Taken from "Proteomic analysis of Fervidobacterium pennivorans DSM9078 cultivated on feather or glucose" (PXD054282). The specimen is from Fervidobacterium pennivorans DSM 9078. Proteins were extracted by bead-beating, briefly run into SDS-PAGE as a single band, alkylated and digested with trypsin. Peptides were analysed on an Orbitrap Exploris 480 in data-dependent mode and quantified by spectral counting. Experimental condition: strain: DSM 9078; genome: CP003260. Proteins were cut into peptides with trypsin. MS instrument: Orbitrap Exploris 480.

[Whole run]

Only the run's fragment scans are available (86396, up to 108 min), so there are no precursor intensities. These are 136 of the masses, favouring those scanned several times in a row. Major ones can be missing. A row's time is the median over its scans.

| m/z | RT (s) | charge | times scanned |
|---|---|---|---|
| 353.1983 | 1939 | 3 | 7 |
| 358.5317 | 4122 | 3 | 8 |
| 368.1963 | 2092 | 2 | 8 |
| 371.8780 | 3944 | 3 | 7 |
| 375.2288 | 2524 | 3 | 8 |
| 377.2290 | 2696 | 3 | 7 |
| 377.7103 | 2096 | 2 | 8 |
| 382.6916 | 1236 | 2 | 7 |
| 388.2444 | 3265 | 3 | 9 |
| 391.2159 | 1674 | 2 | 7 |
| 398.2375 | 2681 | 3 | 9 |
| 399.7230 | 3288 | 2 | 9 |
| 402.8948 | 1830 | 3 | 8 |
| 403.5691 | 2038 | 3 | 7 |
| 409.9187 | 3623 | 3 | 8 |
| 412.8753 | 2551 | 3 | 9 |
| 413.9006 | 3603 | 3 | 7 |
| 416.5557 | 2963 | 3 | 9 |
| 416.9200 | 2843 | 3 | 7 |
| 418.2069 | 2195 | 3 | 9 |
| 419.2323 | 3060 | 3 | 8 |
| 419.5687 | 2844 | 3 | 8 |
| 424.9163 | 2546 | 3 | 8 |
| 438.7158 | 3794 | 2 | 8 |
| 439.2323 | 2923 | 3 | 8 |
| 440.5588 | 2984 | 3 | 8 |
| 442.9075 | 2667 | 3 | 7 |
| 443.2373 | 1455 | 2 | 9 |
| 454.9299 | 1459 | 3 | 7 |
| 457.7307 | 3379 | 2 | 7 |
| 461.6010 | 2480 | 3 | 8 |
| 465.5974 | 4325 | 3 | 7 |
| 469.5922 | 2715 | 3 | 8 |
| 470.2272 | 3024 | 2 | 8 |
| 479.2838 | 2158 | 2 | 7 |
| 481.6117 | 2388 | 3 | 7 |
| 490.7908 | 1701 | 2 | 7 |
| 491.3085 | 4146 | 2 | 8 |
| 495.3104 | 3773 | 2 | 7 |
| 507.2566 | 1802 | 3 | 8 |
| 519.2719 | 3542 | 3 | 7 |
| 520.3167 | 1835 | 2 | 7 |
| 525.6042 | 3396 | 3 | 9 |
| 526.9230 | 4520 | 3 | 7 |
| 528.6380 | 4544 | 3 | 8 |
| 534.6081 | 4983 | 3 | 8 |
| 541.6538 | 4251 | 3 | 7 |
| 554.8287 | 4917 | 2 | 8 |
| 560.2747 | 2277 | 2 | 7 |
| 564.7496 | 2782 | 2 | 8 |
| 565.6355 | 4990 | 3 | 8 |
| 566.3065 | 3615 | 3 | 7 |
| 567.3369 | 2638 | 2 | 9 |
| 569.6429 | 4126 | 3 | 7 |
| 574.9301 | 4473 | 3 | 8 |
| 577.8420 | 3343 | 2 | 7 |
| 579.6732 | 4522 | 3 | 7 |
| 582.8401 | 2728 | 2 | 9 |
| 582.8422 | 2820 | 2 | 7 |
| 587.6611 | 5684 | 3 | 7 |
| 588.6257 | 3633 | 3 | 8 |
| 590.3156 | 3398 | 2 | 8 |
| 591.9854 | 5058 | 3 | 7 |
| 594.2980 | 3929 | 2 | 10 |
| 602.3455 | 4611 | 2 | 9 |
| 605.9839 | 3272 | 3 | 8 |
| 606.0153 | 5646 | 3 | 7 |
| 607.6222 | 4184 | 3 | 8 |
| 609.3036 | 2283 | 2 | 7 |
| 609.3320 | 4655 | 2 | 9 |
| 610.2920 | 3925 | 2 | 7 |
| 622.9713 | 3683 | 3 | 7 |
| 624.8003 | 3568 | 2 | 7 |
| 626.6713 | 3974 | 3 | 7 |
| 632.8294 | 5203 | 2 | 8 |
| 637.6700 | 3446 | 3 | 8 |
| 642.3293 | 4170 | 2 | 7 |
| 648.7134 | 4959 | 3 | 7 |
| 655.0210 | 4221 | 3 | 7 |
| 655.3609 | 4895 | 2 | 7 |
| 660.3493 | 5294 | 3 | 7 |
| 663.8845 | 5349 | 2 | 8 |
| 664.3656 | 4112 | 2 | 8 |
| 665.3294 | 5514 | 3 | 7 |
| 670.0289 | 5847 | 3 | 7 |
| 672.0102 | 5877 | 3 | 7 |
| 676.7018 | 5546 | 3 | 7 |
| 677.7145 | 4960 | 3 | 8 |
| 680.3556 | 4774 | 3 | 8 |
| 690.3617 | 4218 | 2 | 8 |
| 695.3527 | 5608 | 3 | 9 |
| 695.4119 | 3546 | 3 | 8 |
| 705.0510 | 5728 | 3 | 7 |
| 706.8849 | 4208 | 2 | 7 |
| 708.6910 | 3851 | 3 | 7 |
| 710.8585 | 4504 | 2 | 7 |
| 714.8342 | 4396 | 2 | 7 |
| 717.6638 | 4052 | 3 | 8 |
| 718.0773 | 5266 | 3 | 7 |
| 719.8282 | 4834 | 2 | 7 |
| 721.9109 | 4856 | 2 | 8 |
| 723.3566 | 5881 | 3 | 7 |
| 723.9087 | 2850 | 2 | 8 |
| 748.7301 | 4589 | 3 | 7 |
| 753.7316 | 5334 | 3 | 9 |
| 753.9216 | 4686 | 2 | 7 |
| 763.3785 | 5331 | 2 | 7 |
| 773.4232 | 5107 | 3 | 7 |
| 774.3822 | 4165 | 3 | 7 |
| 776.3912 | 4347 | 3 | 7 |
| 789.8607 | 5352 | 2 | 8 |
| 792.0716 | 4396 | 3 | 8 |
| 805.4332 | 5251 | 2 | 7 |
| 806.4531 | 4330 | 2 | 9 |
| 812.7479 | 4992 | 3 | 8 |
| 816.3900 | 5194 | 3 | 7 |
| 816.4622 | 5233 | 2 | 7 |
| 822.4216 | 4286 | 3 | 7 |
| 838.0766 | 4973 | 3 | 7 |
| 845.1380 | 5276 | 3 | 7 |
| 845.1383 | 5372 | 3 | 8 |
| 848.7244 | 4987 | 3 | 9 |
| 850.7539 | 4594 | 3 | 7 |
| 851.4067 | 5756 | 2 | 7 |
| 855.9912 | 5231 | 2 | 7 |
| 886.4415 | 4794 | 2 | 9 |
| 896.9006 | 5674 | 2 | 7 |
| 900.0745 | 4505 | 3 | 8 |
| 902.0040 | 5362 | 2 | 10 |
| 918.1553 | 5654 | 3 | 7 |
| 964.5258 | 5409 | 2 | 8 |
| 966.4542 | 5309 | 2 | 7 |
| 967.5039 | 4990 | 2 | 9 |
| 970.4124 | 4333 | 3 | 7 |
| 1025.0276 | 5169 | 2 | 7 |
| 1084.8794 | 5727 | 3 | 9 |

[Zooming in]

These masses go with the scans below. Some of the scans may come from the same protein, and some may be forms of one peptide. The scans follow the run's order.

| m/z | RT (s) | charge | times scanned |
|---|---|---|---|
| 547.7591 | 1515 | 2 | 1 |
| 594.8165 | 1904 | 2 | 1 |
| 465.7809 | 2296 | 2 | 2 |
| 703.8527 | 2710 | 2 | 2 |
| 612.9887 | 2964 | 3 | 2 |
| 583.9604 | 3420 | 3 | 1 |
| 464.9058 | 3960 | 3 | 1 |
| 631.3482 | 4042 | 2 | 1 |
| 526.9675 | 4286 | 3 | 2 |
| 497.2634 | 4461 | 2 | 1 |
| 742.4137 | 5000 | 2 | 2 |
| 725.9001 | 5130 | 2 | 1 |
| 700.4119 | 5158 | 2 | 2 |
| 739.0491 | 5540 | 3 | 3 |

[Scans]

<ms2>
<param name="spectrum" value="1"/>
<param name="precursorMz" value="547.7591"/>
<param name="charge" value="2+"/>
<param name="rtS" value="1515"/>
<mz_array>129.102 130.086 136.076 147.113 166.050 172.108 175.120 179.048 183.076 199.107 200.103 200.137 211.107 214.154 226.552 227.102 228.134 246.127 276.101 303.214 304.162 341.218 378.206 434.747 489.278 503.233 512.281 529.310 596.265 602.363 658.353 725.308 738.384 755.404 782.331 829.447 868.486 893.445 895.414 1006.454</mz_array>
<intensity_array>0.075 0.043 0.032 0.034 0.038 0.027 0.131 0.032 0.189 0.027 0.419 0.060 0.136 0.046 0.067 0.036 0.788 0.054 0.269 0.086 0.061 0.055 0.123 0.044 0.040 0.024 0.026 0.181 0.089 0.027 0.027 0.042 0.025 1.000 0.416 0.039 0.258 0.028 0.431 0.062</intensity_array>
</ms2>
Match: AQIGEYEER (99%)
From: protein-glutamate O-methyltransferase (Ferpe_1382, H9UD63)
Matched peaks: y1 +R at 175.120; y2 +E at 304.162; y4 +YE at 596.265; y5 +E at 725.308; y6 +G at 782.331; y7 +I at 895.414; b2 +AQ at 200.103; y8-17 at 1006.454; y8-18^2 at 503.233; b2-17 at 183.076; a2 at 172.108; imm Y at 136.076

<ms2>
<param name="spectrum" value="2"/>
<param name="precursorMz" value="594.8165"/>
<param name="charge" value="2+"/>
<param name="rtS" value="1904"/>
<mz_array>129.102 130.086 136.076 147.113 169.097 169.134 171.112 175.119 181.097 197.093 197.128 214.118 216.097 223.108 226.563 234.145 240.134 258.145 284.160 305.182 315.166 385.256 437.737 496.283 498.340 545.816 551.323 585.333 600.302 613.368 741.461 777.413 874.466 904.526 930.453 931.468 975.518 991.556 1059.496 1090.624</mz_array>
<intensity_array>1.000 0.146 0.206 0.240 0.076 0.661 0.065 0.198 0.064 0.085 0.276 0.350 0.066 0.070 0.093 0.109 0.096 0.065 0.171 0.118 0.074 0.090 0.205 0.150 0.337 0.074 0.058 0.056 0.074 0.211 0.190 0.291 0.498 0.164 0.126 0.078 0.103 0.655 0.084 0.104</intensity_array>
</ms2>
Match: VNTPPEYIQK (99%)
From: protein-glutamate O-methyltransferase (Ferpe_1382, H9UD63)
Matched peaks: y1 +K at 147.113; y4 +YIQ at 551.323; y6 +PE at 777.413; y7 +P at 874.466; y7^2 at 437.737; y8 +T at 975.518; b2 +VN at 214.118; b3 +T at 315.166; y1-18 at 129.102; y1-17 at 130.086; y2-17 at 258.145; b2-17 at 197.093; PPEYI internal at 600.302; imm Y at 136.076

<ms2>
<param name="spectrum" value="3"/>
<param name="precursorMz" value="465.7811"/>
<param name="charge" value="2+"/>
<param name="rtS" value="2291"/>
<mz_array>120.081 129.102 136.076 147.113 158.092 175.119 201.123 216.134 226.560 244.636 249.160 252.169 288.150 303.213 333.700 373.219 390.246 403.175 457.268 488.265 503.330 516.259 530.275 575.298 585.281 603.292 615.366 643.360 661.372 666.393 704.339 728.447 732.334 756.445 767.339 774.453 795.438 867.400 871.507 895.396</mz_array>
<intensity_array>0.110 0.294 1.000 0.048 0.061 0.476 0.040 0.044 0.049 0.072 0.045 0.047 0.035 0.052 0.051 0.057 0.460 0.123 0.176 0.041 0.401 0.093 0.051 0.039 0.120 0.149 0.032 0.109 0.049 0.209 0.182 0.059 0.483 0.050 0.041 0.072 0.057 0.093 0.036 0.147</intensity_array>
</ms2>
Match: RIEMLIR (90%); RMLEILR (5%)
The fragments do not clearly separate these candidates.
From: protein-glutamate O-methyltransferase (Ferpe_1382, H9UD63)
Matched peaks (first sequence): y1 +R at 175.119; y5 at 661.372; y6 +I at 774.453; b4 at 530.275; b5 +L at 643.360; b6 +I at 756.445; y1-17 at 158.092; a5 at 615.366; a6 at 728.447; parent-17^2 at 457.268
Probably co-isolated: MRDISEYLSKR (3+, m/z 466.58): b2 at 288.150; y2 at 303.213; y3 at 390.246; b3 at 403.175; y4 at 503.330; b4 at 516.259; b5 at 603.292; y5 at 666.393; b6 at 732.334; y6 at 795.438; b7 at 895.396

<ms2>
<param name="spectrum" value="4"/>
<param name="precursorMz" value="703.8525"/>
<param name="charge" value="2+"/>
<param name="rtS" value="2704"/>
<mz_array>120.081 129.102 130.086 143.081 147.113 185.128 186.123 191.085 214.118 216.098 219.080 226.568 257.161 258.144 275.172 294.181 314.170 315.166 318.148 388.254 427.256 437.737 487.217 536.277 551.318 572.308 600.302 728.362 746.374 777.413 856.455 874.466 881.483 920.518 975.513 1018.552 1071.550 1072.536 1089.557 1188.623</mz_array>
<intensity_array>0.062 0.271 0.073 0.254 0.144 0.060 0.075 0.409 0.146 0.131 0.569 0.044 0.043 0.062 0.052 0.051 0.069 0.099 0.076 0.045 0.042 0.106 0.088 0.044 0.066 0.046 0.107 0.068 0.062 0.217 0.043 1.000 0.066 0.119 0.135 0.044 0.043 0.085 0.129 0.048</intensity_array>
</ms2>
Compared with scan 2, this peptide measures about 218.07 Da heavier. Recurring here: that scan's y1, y4, y6, y7, y7^2 and y8.
Match: SMVNTPPEYIQK (99%)
From: protein-glutamate O-methyltransferase (Ferpe_1382, H9UD63)
Matched peaks: y1 +K at 147.113; y2 +Q at 275.172; y3 +I at 388.254; y4 +Y at 551.318; y6 +PE at 777.413; y7 +P at 874.466; y7^2 at 437.737; y8 +T at 975.513; y9 +N at 1089.557; y10 +V at 1188.623; b2 +SM at 219.080; b3 +V at 318.148; y1-18 at 129.102; y1-17 at 130.086; y2-18 at 257.161; y2-17 at 258.144; y7-18 at 856.455; y9-18 at 1071.550; y9-17 at 1072.536; y9-18^2 at 536.277; a2 at 191.085; VN-28 internal at 186.123; VN internal at 214.118; NT internal at 216.098; VNT internal at 315.166; PPEY internal at 487.217; PPEYI internal at 600.302; PPEYIQ internal at 728.362

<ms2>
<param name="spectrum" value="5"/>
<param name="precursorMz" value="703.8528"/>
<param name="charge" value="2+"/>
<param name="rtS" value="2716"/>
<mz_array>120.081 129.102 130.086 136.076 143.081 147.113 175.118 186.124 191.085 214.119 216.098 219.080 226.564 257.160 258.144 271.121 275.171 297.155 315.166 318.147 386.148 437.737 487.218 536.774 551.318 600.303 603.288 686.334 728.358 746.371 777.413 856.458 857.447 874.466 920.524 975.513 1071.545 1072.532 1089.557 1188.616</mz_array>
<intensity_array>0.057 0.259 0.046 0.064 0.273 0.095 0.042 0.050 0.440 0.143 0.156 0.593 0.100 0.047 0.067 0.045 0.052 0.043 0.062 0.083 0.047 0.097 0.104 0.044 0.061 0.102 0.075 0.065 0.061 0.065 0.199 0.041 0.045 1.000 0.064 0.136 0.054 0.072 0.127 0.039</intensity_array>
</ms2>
The same precursor as scan 4 and at about the same time. The peaks in common include scan 4's y2, y4, y6, y7, y7^2, y8, y9 and y10.
Match: SMVNTPPEYIQK (99%)
From: protein-glutamate O-methyltransferase (Ferpe_1382, H9UD63)
Matched peaks: y1 +K at 147.113; y2 +Q at 275.171; y4 +YI at 551.318; y6 +PE at 777.413; y7 +P at 874.466; y7^2 at 437.737; y8 +T at 975.513; y9 +N at 1089.557; y10 +V at 1188.616; b2 +SM at 219.080; b3 +V at 318.147; y1-18 at 129.102; y1-17 at 130.086; y2-18 at 257.160; y2-17 at 258.144; y7-18 at 856.458; y7-17 at 857.447; y9-18 at 1071.545; y9-17 at 1072.532; y9-17^2 at 536.774; a2 at 191.085; VN-28 internal at 186.124; VN internal at 214.119; NT internal at 216.098; VNT-18 internal at 297.155; VNT internal at 315.166; PPEY internal at 487.218; PPEYI internal at 600.303; PPEYIQ internal at 728.358; imm Y at 136.076

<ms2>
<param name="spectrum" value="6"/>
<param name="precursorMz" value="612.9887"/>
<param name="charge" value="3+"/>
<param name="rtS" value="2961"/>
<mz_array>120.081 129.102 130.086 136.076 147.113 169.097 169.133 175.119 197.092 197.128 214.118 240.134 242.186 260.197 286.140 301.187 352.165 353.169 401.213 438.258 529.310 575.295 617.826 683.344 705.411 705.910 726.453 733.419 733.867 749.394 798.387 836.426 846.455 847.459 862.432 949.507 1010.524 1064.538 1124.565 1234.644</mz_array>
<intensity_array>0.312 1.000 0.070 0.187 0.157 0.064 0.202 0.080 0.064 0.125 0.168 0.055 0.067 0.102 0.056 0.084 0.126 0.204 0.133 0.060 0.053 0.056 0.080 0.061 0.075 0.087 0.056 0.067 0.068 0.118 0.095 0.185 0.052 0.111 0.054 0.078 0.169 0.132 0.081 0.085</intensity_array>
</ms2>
Match: IKETMGLDLSGYKPER (99%)
From: protein-glutamate O-methyltransferase (Ferpe_1382, H9UD63)
Matched peaks: y1 +R at 175.119; y3 +PE at 401.213; y4 +K at 529.310; y6 +GY at 749.394; y7 +S at 836.426; y8 +L at 949.507; y9 +D at 1064.538; y11 +GL at 1234.644; y11^2 at 617.826; y12^2 +M at 683.344; y13^2 +T at 733.867; y14^2 +E at 798.387; y15^2 +K at 862.432; y15^3 at 575.295; b2 +IK at 242.186; GLD internal at 286.140; imm Y at 136.076

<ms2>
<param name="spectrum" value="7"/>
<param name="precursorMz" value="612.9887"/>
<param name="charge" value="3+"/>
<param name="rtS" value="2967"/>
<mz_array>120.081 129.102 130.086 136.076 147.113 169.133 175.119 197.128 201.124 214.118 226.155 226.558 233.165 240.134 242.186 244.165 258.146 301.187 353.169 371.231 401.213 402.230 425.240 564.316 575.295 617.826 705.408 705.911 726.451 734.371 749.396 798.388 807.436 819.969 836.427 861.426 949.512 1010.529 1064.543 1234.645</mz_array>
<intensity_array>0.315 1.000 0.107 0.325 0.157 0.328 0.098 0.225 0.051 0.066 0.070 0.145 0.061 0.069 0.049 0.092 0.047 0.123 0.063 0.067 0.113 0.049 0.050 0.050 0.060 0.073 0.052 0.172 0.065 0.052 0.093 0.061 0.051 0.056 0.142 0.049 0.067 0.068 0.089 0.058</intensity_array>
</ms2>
Same precursor as scan 6 and at about the same time. Shared peaks include that scan's y6, y7, y8, y9, y11, y11^2, y14^2 and y15^3.
Match: IKETMGLDLSGYKPER (99%)
From: protein-glutamate O-methyltransferase (Ferpe_1382, H9UD63)
Matched peaks: y1 +R at 175.119; y3 +PE at 401.213; y6 +GYK at 749.396; y7 +S at 836.427; y8 +L at 949.512; y9 +D at 1064.543; y11 +GL at 1234.645; y11^2 at 617.826; y14^2 +ETM at 798.388; y15^3 +K at 575.295; b2 +IK at 242.186; b3 +E at 371.231; LSG-18 internal at 240.134; LSG internal at 258.146; imm Y at 136.076

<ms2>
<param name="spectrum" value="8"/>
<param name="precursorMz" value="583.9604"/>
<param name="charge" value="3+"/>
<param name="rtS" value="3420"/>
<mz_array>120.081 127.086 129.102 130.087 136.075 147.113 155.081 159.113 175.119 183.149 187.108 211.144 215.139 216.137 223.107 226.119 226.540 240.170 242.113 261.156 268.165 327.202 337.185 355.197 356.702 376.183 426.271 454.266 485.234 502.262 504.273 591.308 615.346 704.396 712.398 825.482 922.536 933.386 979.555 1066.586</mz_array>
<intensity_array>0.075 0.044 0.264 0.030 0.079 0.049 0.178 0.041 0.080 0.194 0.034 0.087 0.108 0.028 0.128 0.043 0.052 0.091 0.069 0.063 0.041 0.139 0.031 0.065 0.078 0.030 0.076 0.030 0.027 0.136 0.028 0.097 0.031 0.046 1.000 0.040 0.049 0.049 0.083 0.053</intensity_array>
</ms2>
Match: SYKEYFDLISKDNK (99%)
From: protein-glutamate O-methyltransferase (Ferpe_1382, H9UD63)
Matched peaks: y1 +K at 147.113; y2 +N at 261.156; y3 +D at 376.183; y4 +K at 504.273; y5 +S at 591.308; y6 +I at 704.396; b7 at 933.386; y1-18 at 129.102; y1-17 at 130.087; a2 at 223.107; imm F at 120.081; imm Y at 136.075
Probably co-isolated: VSGPIPLPTER (2+, m/z 583.33): y1 at 175.119; b2 at 187.108; b5 at 454.266; y4 at 502.262; y5 at 615.346; y6 at 712.398; y7 at 825.482; y8 at 922.536; y9 at 979.555; y10 at 1066.586

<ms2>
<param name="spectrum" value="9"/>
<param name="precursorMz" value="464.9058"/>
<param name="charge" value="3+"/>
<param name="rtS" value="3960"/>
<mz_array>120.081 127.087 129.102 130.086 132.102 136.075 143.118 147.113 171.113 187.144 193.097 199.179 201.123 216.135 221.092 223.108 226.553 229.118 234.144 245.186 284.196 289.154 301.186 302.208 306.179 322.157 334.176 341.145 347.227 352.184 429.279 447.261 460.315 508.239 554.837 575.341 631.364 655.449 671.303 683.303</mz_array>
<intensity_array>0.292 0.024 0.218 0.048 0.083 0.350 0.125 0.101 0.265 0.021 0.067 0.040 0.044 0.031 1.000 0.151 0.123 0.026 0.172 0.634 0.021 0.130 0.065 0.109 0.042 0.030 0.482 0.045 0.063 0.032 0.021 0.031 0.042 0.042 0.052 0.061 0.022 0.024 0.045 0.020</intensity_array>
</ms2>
Compared with scan 8, the neutral mass is about 357.16 Da lighter. The peaks in common include scan 8's y1. Shifted by that mass: scan 8's y5 to 234.144 (y2 here), y6 to 347.227 (y3 here).
Match: SYKEYFDLISK (99%)
From: protein-glutamate O-methyltransferase (Ferpe_1382, H9UD63)
Matched peaks: y1 +K at 147.113; y2 +S at 234.144; y3 +I at 347.227; y4 +L at 460.315; y5 +D at 575.341; b4 at 508.239; b5 +Y at 671.303; y1-18 at 129.102; y1-17 at 130.086; y2-18 at 216.135; a2 at 223.108; imm F at 120.081; imm Y at 136.075
Probably co-isolated: IGIPDQILLKPGK (3+, m/z 464.62): b2 at 171.113; b3 at 284.196; y3 at 301.186; y4 at 429.279; y6 at 655.449

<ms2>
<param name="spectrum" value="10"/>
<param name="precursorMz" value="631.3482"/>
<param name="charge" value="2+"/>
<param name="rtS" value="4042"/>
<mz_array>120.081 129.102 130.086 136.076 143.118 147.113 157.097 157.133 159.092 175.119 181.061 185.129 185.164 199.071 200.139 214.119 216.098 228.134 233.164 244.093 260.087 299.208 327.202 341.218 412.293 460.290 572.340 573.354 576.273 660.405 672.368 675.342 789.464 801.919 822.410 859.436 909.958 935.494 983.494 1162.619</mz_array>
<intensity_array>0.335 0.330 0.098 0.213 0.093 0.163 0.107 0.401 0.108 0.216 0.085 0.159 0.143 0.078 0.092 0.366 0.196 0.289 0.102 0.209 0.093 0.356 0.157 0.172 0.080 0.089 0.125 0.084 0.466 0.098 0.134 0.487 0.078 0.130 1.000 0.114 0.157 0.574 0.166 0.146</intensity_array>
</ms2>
Match: VGGLLFVGNTER (99%)
From: protein-glutamate O-methyltransferase (Ferpe_1382, H9UD63)
Matched peaks: y1 +R at 175.119; y5 at 576.273; y6 +V at 675.342; y7 +F at 822.410; y8 +L at 935.494; y11 +GGL at 1162.619; b2 +VG at 157.097; b3 +G at 214.119; b4 +L at 327.202; a2 at 129.102; a4 at 299.208; NT internal at 216.098; GGL internal at 228.134; GGLL internal at 341.218; imm F at 120.081

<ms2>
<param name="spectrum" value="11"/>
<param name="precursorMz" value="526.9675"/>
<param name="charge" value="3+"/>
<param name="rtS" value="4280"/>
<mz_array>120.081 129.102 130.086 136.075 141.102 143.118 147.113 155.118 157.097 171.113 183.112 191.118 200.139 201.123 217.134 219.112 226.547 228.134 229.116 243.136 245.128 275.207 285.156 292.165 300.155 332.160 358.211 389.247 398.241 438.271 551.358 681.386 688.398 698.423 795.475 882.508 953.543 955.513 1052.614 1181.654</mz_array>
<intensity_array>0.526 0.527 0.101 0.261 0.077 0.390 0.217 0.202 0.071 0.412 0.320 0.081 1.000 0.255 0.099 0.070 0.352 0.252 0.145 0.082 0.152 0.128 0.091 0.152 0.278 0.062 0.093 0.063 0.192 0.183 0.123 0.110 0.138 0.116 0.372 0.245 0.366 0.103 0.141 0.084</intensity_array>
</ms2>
Match: NLGLEVASPFIYKK (99%)
From: protein-glutamate O-methyltransferase (Ferpe_1382, H9UD63)
Matched peaks: y1 +K at 147.113; y2 +K at 275.207; y3 +Y at 438.271; y4 +I at 551.358; y5 +F at 698.423; y6 +P at 795.475; y7 +S at 882.508; y8 +A at 953.543; y9 +V at 1052.614; y10 +E at 1181.654; b2 +NL at 228.134; b3 +G at 285.156; b4 +L at 398.241; y1-18 at 129.102; y1-17 at 130.086; a2 at 200.139; LG-28 internal at 143.118; LG internal at 171.113; EV-28 internal at 201.123; PF-28 internal at 217.134; EV internal at 229.116; LE internal at 243.136; PF internal at 245.128; YK internal at 292.165; GLE internal at 300.155; SPF internal at 332.160; PFI internal at 358.211; imm F at 120.081; imm Y at 136.075

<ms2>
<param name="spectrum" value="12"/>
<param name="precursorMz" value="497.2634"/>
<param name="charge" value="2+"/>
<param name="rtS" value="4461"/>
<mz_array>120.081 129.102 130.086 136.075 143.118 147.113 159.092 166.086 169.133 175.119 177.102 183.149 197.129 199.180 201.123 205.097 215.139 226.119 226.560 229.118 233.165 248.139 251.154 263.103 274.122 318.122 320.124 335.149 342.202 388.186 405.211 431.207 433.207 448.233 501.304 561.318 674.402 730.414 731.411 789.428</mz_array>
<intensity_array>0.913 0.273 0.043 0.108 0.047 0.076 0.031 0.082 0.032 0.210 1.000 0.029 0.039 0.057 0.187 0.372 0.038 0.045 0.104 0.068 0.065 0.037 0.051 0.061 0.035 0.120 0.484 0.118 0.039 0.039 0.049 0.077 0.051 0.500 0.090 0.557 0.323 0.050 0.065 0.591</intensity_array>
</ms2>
Match: GFDLILC[Carbamidomethyl]R (99%)
From: protein-glutamate O-methyltransferase (Ferpe_1382, H9UD63)
Matched peaks: y1 +R at 175.119; y2 +C[Carbamidomethyl] at 335.149; y3 +L at 448.233; y4 +I at 561.318; y5 +L at 674.402; y6 +D at 789.428; b2 +GF at 205.097; b3 +D at 320.124; b4 +L at 433.207; y2-17 at 318.122; y3-17 at 431.207; a2 at 177.102; a4 at 405.211; DL-28 internal at 201.123; DL internal at 229.118; FD internal at 263.103; LC[Carbamidomethyl] internal at 274.122; DLI internal at 342.202; imm F at 120.081

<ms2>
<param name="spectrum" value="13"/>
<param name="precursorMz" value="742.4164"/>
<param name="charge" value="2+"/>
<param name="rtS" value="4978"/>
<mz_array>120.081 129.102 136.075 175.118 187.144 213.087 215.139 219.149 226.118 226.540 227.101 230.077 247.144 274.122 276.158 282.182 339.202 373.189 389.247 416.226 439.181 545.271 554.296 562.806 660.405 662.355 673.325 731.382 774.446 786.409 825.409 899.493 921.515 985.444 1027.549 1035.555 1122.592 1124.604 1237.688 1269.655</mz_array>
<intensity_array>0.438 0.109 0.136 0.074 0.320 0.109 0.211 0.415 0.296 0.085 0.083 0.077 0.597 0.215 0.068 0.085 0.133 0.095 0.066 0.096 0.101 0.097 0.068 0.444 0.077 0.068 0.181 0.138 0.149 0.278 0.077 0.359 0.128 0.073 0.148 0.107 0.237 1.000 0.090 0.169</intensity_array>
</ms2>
Match: VFLPQLLQESGPR (99%)
From: protein-glutamate O-methyltransferase (Ferpe_1382, H9UD63)
Matched peaks: y1 +R at 175.118; y4 +SGP at 416.226; y5 +E at 545.271; y6 +Q at 673.325; y7 +L at 786.409; y8 +L at 899.493; y9 +Q at 1027.549; y10 +P at 1124.604; y10^2 at 562.806; y11 +L at 1237.688; b2 +VF at 247.144; y10-17^2 at 554.296; a2 at 219.149; PQ internal at 226.118; LPQ internal at 339.202; imm F at 120.081
Probably co-isolated: TLFSNFNATVLTR (2+, m/z 742.40): b2 at 215.139; y3 at 389.247; y6 at 660.405; y7 at 774.446; y8 at 921.515; y9 at 1035.555; y10 at 1122.592; y11 at 1269.655

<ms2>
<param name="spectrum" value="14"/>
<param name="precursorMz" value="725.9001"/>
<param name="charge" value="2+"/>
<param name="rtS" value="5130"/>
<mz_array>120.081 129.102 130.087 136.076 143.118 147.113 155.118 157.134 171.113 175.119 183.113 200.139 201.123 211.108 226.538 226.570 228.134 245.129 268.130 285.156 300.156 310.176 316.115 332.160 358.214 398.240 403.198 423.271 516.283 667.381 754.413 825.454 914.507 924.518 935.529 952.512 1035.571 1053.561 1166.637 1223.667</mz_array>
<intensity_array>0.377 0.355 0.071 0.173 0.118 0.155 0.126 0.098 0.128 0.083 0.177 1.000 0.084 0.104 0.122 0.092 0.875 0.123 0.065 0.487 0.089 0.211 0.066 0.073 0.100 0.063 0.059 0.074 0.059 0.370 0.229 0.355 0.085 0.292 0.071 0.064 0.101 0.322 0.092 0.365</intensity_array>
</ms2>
Against scan 11, the neutral mass is about 128.10 Da lighter. The peaks in common include scan 11's b2, b3, b4 and y1. Shifted by that mass: that scan's y3 to 310.176 (y2 here), y6 to 667.381 (y5 here), y7 to 754.413 (y6 here), y8 to 825.454 (y7 here), y9 to 924.518 (y8 here).
Match: NLGLEVASPFIYK (99%)
From: protein-glutamate O-methyltransferase (Ferpe_1382, H9UD63)
Matched peaks: y1 +K at 147.113; y2 +Y at 310.176; y5 +PFI at 667.381; y6 +S at 754.413; y7 +A at 825.454; y8 +V at 924.518; y9 +E at 1053.561; y10 +L at 1166.637; y11 +G at 1223.667; b2 +NL at 228.134; b3 +G at 285.156; b4 +L at 398.240; y1-18 at 129.102; y1-17 at 130.087; b2-17 at 211.108; b3-17 at 268.130; a2 at 200.139; LG-28 internal at 143.118; LG internal at 171.113; PF internal at 245.129; GLE internal at 300.156; SPF internal at 332.160; PFI internal at 358.214; ASPF internal at 403.198; imm F at 120.081; imm Y at 136.076

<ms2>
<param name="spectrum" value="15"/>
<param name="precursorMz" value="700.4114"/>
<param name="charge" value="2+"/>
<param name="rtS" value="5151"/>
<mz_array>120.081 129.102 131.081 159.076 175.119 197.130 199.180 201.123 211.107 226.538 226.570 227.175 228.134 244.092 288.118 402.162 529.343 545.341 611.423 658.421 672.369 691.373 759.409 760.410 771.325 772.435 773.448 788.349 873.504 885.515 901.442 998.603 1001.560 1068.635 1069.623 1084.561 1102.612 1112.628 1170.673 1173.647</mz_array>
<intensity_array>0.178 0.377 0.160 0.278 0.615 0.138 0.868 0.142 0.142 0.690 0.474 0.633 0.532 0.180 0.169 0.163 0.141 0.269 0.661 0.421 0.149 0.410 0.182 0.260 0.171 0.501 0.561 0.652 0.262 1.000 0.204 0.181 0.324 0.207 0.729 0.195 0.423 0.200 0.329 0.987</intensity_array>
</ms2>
Match: ILATDIDIGVLTR (99%)
From: protein-glutamate O-methyltransferase (Ferpe_1382, H9UD63)
Matched peaks: y1 +R at 175.119; y5 at 545.341; y6 +I at 658.421; y7 +D at 773.448; y9 +DI at 1001.560; y10 +T at 1102.612; y11 +A at 1173.647; b2 +IL at 227.175; a2 at 199.180
Probably co-isolated: SAENIINELIQR (2+, m/z 700.38): b2 at 159.076; b3 at 288.118; b4 at 402.162; y4 at 529.343; y6 at 772.435; y7 at 885.515; y8 at 998.603

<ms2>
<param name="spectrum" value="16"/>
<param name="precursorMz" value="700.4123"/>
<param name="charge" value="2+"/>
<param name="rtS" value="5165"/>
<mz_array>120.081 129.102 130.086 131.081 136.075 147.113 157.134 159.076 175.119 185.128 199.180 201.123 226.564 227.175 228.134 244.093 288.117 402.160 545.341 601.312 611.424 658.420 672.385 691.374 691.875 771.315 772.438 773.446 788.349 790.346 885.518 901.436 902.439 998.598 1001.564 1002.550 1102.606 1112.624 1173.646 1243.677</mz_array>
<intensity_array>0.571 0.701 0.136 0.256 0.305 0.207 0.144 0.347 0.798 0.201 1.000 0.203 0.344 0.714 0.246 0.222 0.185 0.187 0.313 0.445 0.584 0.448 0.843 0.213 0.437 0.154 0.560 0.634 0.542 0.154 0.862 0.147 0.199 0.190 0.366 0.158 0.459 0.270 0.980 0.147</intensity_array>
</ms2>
Same precursor as scan 15 and at about the same time. Shared peaks include scan 15's b2, y1, y5, y6, y7, y9, y10 and y11.
Match: ILATDIDIGVLTR (99%)
From: protein-glutamate O-methyltransferase (Ferpe_1382, H9UD63)
Matched peaks: y1 +R at 175.119; y5 at 545.341; y6 +I at 658.420; y7 +D at 773.446; y9 +DI at 1001.564; y10 +T at 1102.606; y11 +A at 1173.646; b2 +IL at 227.175; a2 at 199.180
Probably co-isolated: SAENIINELIQR (2+, m/z 700.38): b2 at 159.076; b3 at 288.117; b4 at 402.160; y7 at 885.518; y8 at 998.598

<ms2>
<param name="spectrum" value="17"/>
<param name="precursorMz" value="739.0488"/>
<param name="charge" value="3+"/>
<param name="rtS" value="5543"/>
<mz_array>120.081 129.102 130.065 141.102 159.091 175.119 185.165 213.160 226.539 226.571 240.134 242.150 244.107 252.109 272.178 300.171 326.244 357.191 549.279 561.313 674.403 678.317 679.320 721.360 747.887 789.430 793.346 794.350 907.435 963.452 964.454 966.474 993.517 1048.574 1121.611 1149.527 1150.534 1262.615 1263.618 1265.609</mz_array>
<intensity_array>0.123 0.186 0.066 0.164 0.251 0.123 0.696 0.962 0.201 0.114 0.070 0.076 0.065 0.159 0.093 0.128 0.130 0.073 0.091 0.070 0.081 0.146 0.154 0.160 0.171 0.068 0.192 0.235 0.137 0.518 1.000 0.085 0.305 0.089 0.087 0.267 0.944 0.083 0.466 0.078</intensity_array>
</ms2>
Against scan 12, this peptide measures about 1221.61 Da heavier. The peaks in common include scan 12's y1, y4, y5 and y6.
Match: HNLLQDPFEKGFDLILC[Carbamidomethyl]R (90%)
From: protein-glutamate O-methyltransferase (Ferpe_1382, H9UD63)
Matched peaks: y1 +R at 175.119; y4 +ILC[Carbamidomethyl] at 561.313; y5 +L at 674.403; y6 +D at 789.430; y8 +GF at 993.517; y9 +K at 1121.611; y12^2 +PFE at 747.887; b2 +HN at 252.109; b6 at 721.360; b11-17 at 1262.615; imm F at 120.081
Probably co-isolated: VIIWGIDEWSTR (2+, m/z 737.89): b2 at 213.160; b3 at 326.244; y4 at 549.279; y5 at 678.317; y6 at 793.346; y8 at 963.452; y9 at 1149.527

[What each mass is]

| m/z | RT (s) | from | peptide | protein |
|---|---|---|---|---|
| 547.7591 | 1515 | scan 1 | AQIGEYEER | protein-glutamate O-methyltransferase (H9UD63) |
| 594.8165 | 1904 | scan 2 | VNTPPEYIQK | protein-glutamate O-methyltransferase (H9UD63) |
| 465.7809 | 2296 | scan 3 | RIEMLIR | protein-glutamate O-methyltransferase (H9UD63) |
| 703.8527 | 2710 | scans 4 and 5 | SMVNTPPEYIQK | protein-glutamate O-methyltransferase (H9UD63) |
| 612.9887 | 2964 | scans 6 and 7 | IKETMGLDLSGYKPER | protein-glutamate O-methyltransferase (H9UD63) |
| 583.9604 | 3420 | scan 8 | SYKEYFDLISKDNK | protein-glutamate O-methyltransferase (H9UD63) |
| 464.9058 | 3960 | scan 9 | SYKEYFDLISK | protein-glutamate O-methyltransferase (H9UD63) |
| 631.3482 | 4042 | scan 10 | VGGLLFVGNTER | protein-glutamate O-methyltransferase (H9UD63) |
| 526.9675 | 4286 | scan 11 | NLGLEVASPFIYKK | protein-glutamate O-methyltransferase (H9UD63) |
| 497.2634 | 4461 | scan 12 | GFDLILC[Carbamidomethyl]R | protein-glutamate O-methyltransferase (H9UD63) |
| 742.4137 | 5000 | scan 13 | VFLPQLLQESGPR | protein-glutamate O-methyltransferase (H9UD63) |
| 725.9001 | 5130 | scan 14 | NLGLEVASPFIYK | protein-glutamate O-methyltransferase (H9UD63) |
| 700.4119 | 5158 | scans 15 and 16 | ILATDIDIGVLTR | protein-glutamate O-methyltransferase (H9UD63) |
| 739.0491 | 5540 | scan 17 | HNLLQDPFEKGFDLILC[Carbamidomethyl]R | protein-glutamate O-methyltransferase (H9UD63) |

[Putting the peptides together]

- Scans 1, 2, 3, 4, 5, 6, 7, 8, 9, 10, 11, 12, 13, 14, 15, 16 and 17: 14 peptides of protein-glutamate O-methyltransferase (Ferpe_1382, H9UD63). These scans cover residues 37-52, 56-62, 68-81, 110-122, 154-187, 211-228, 252-263 and 269-282 of its 284 residues.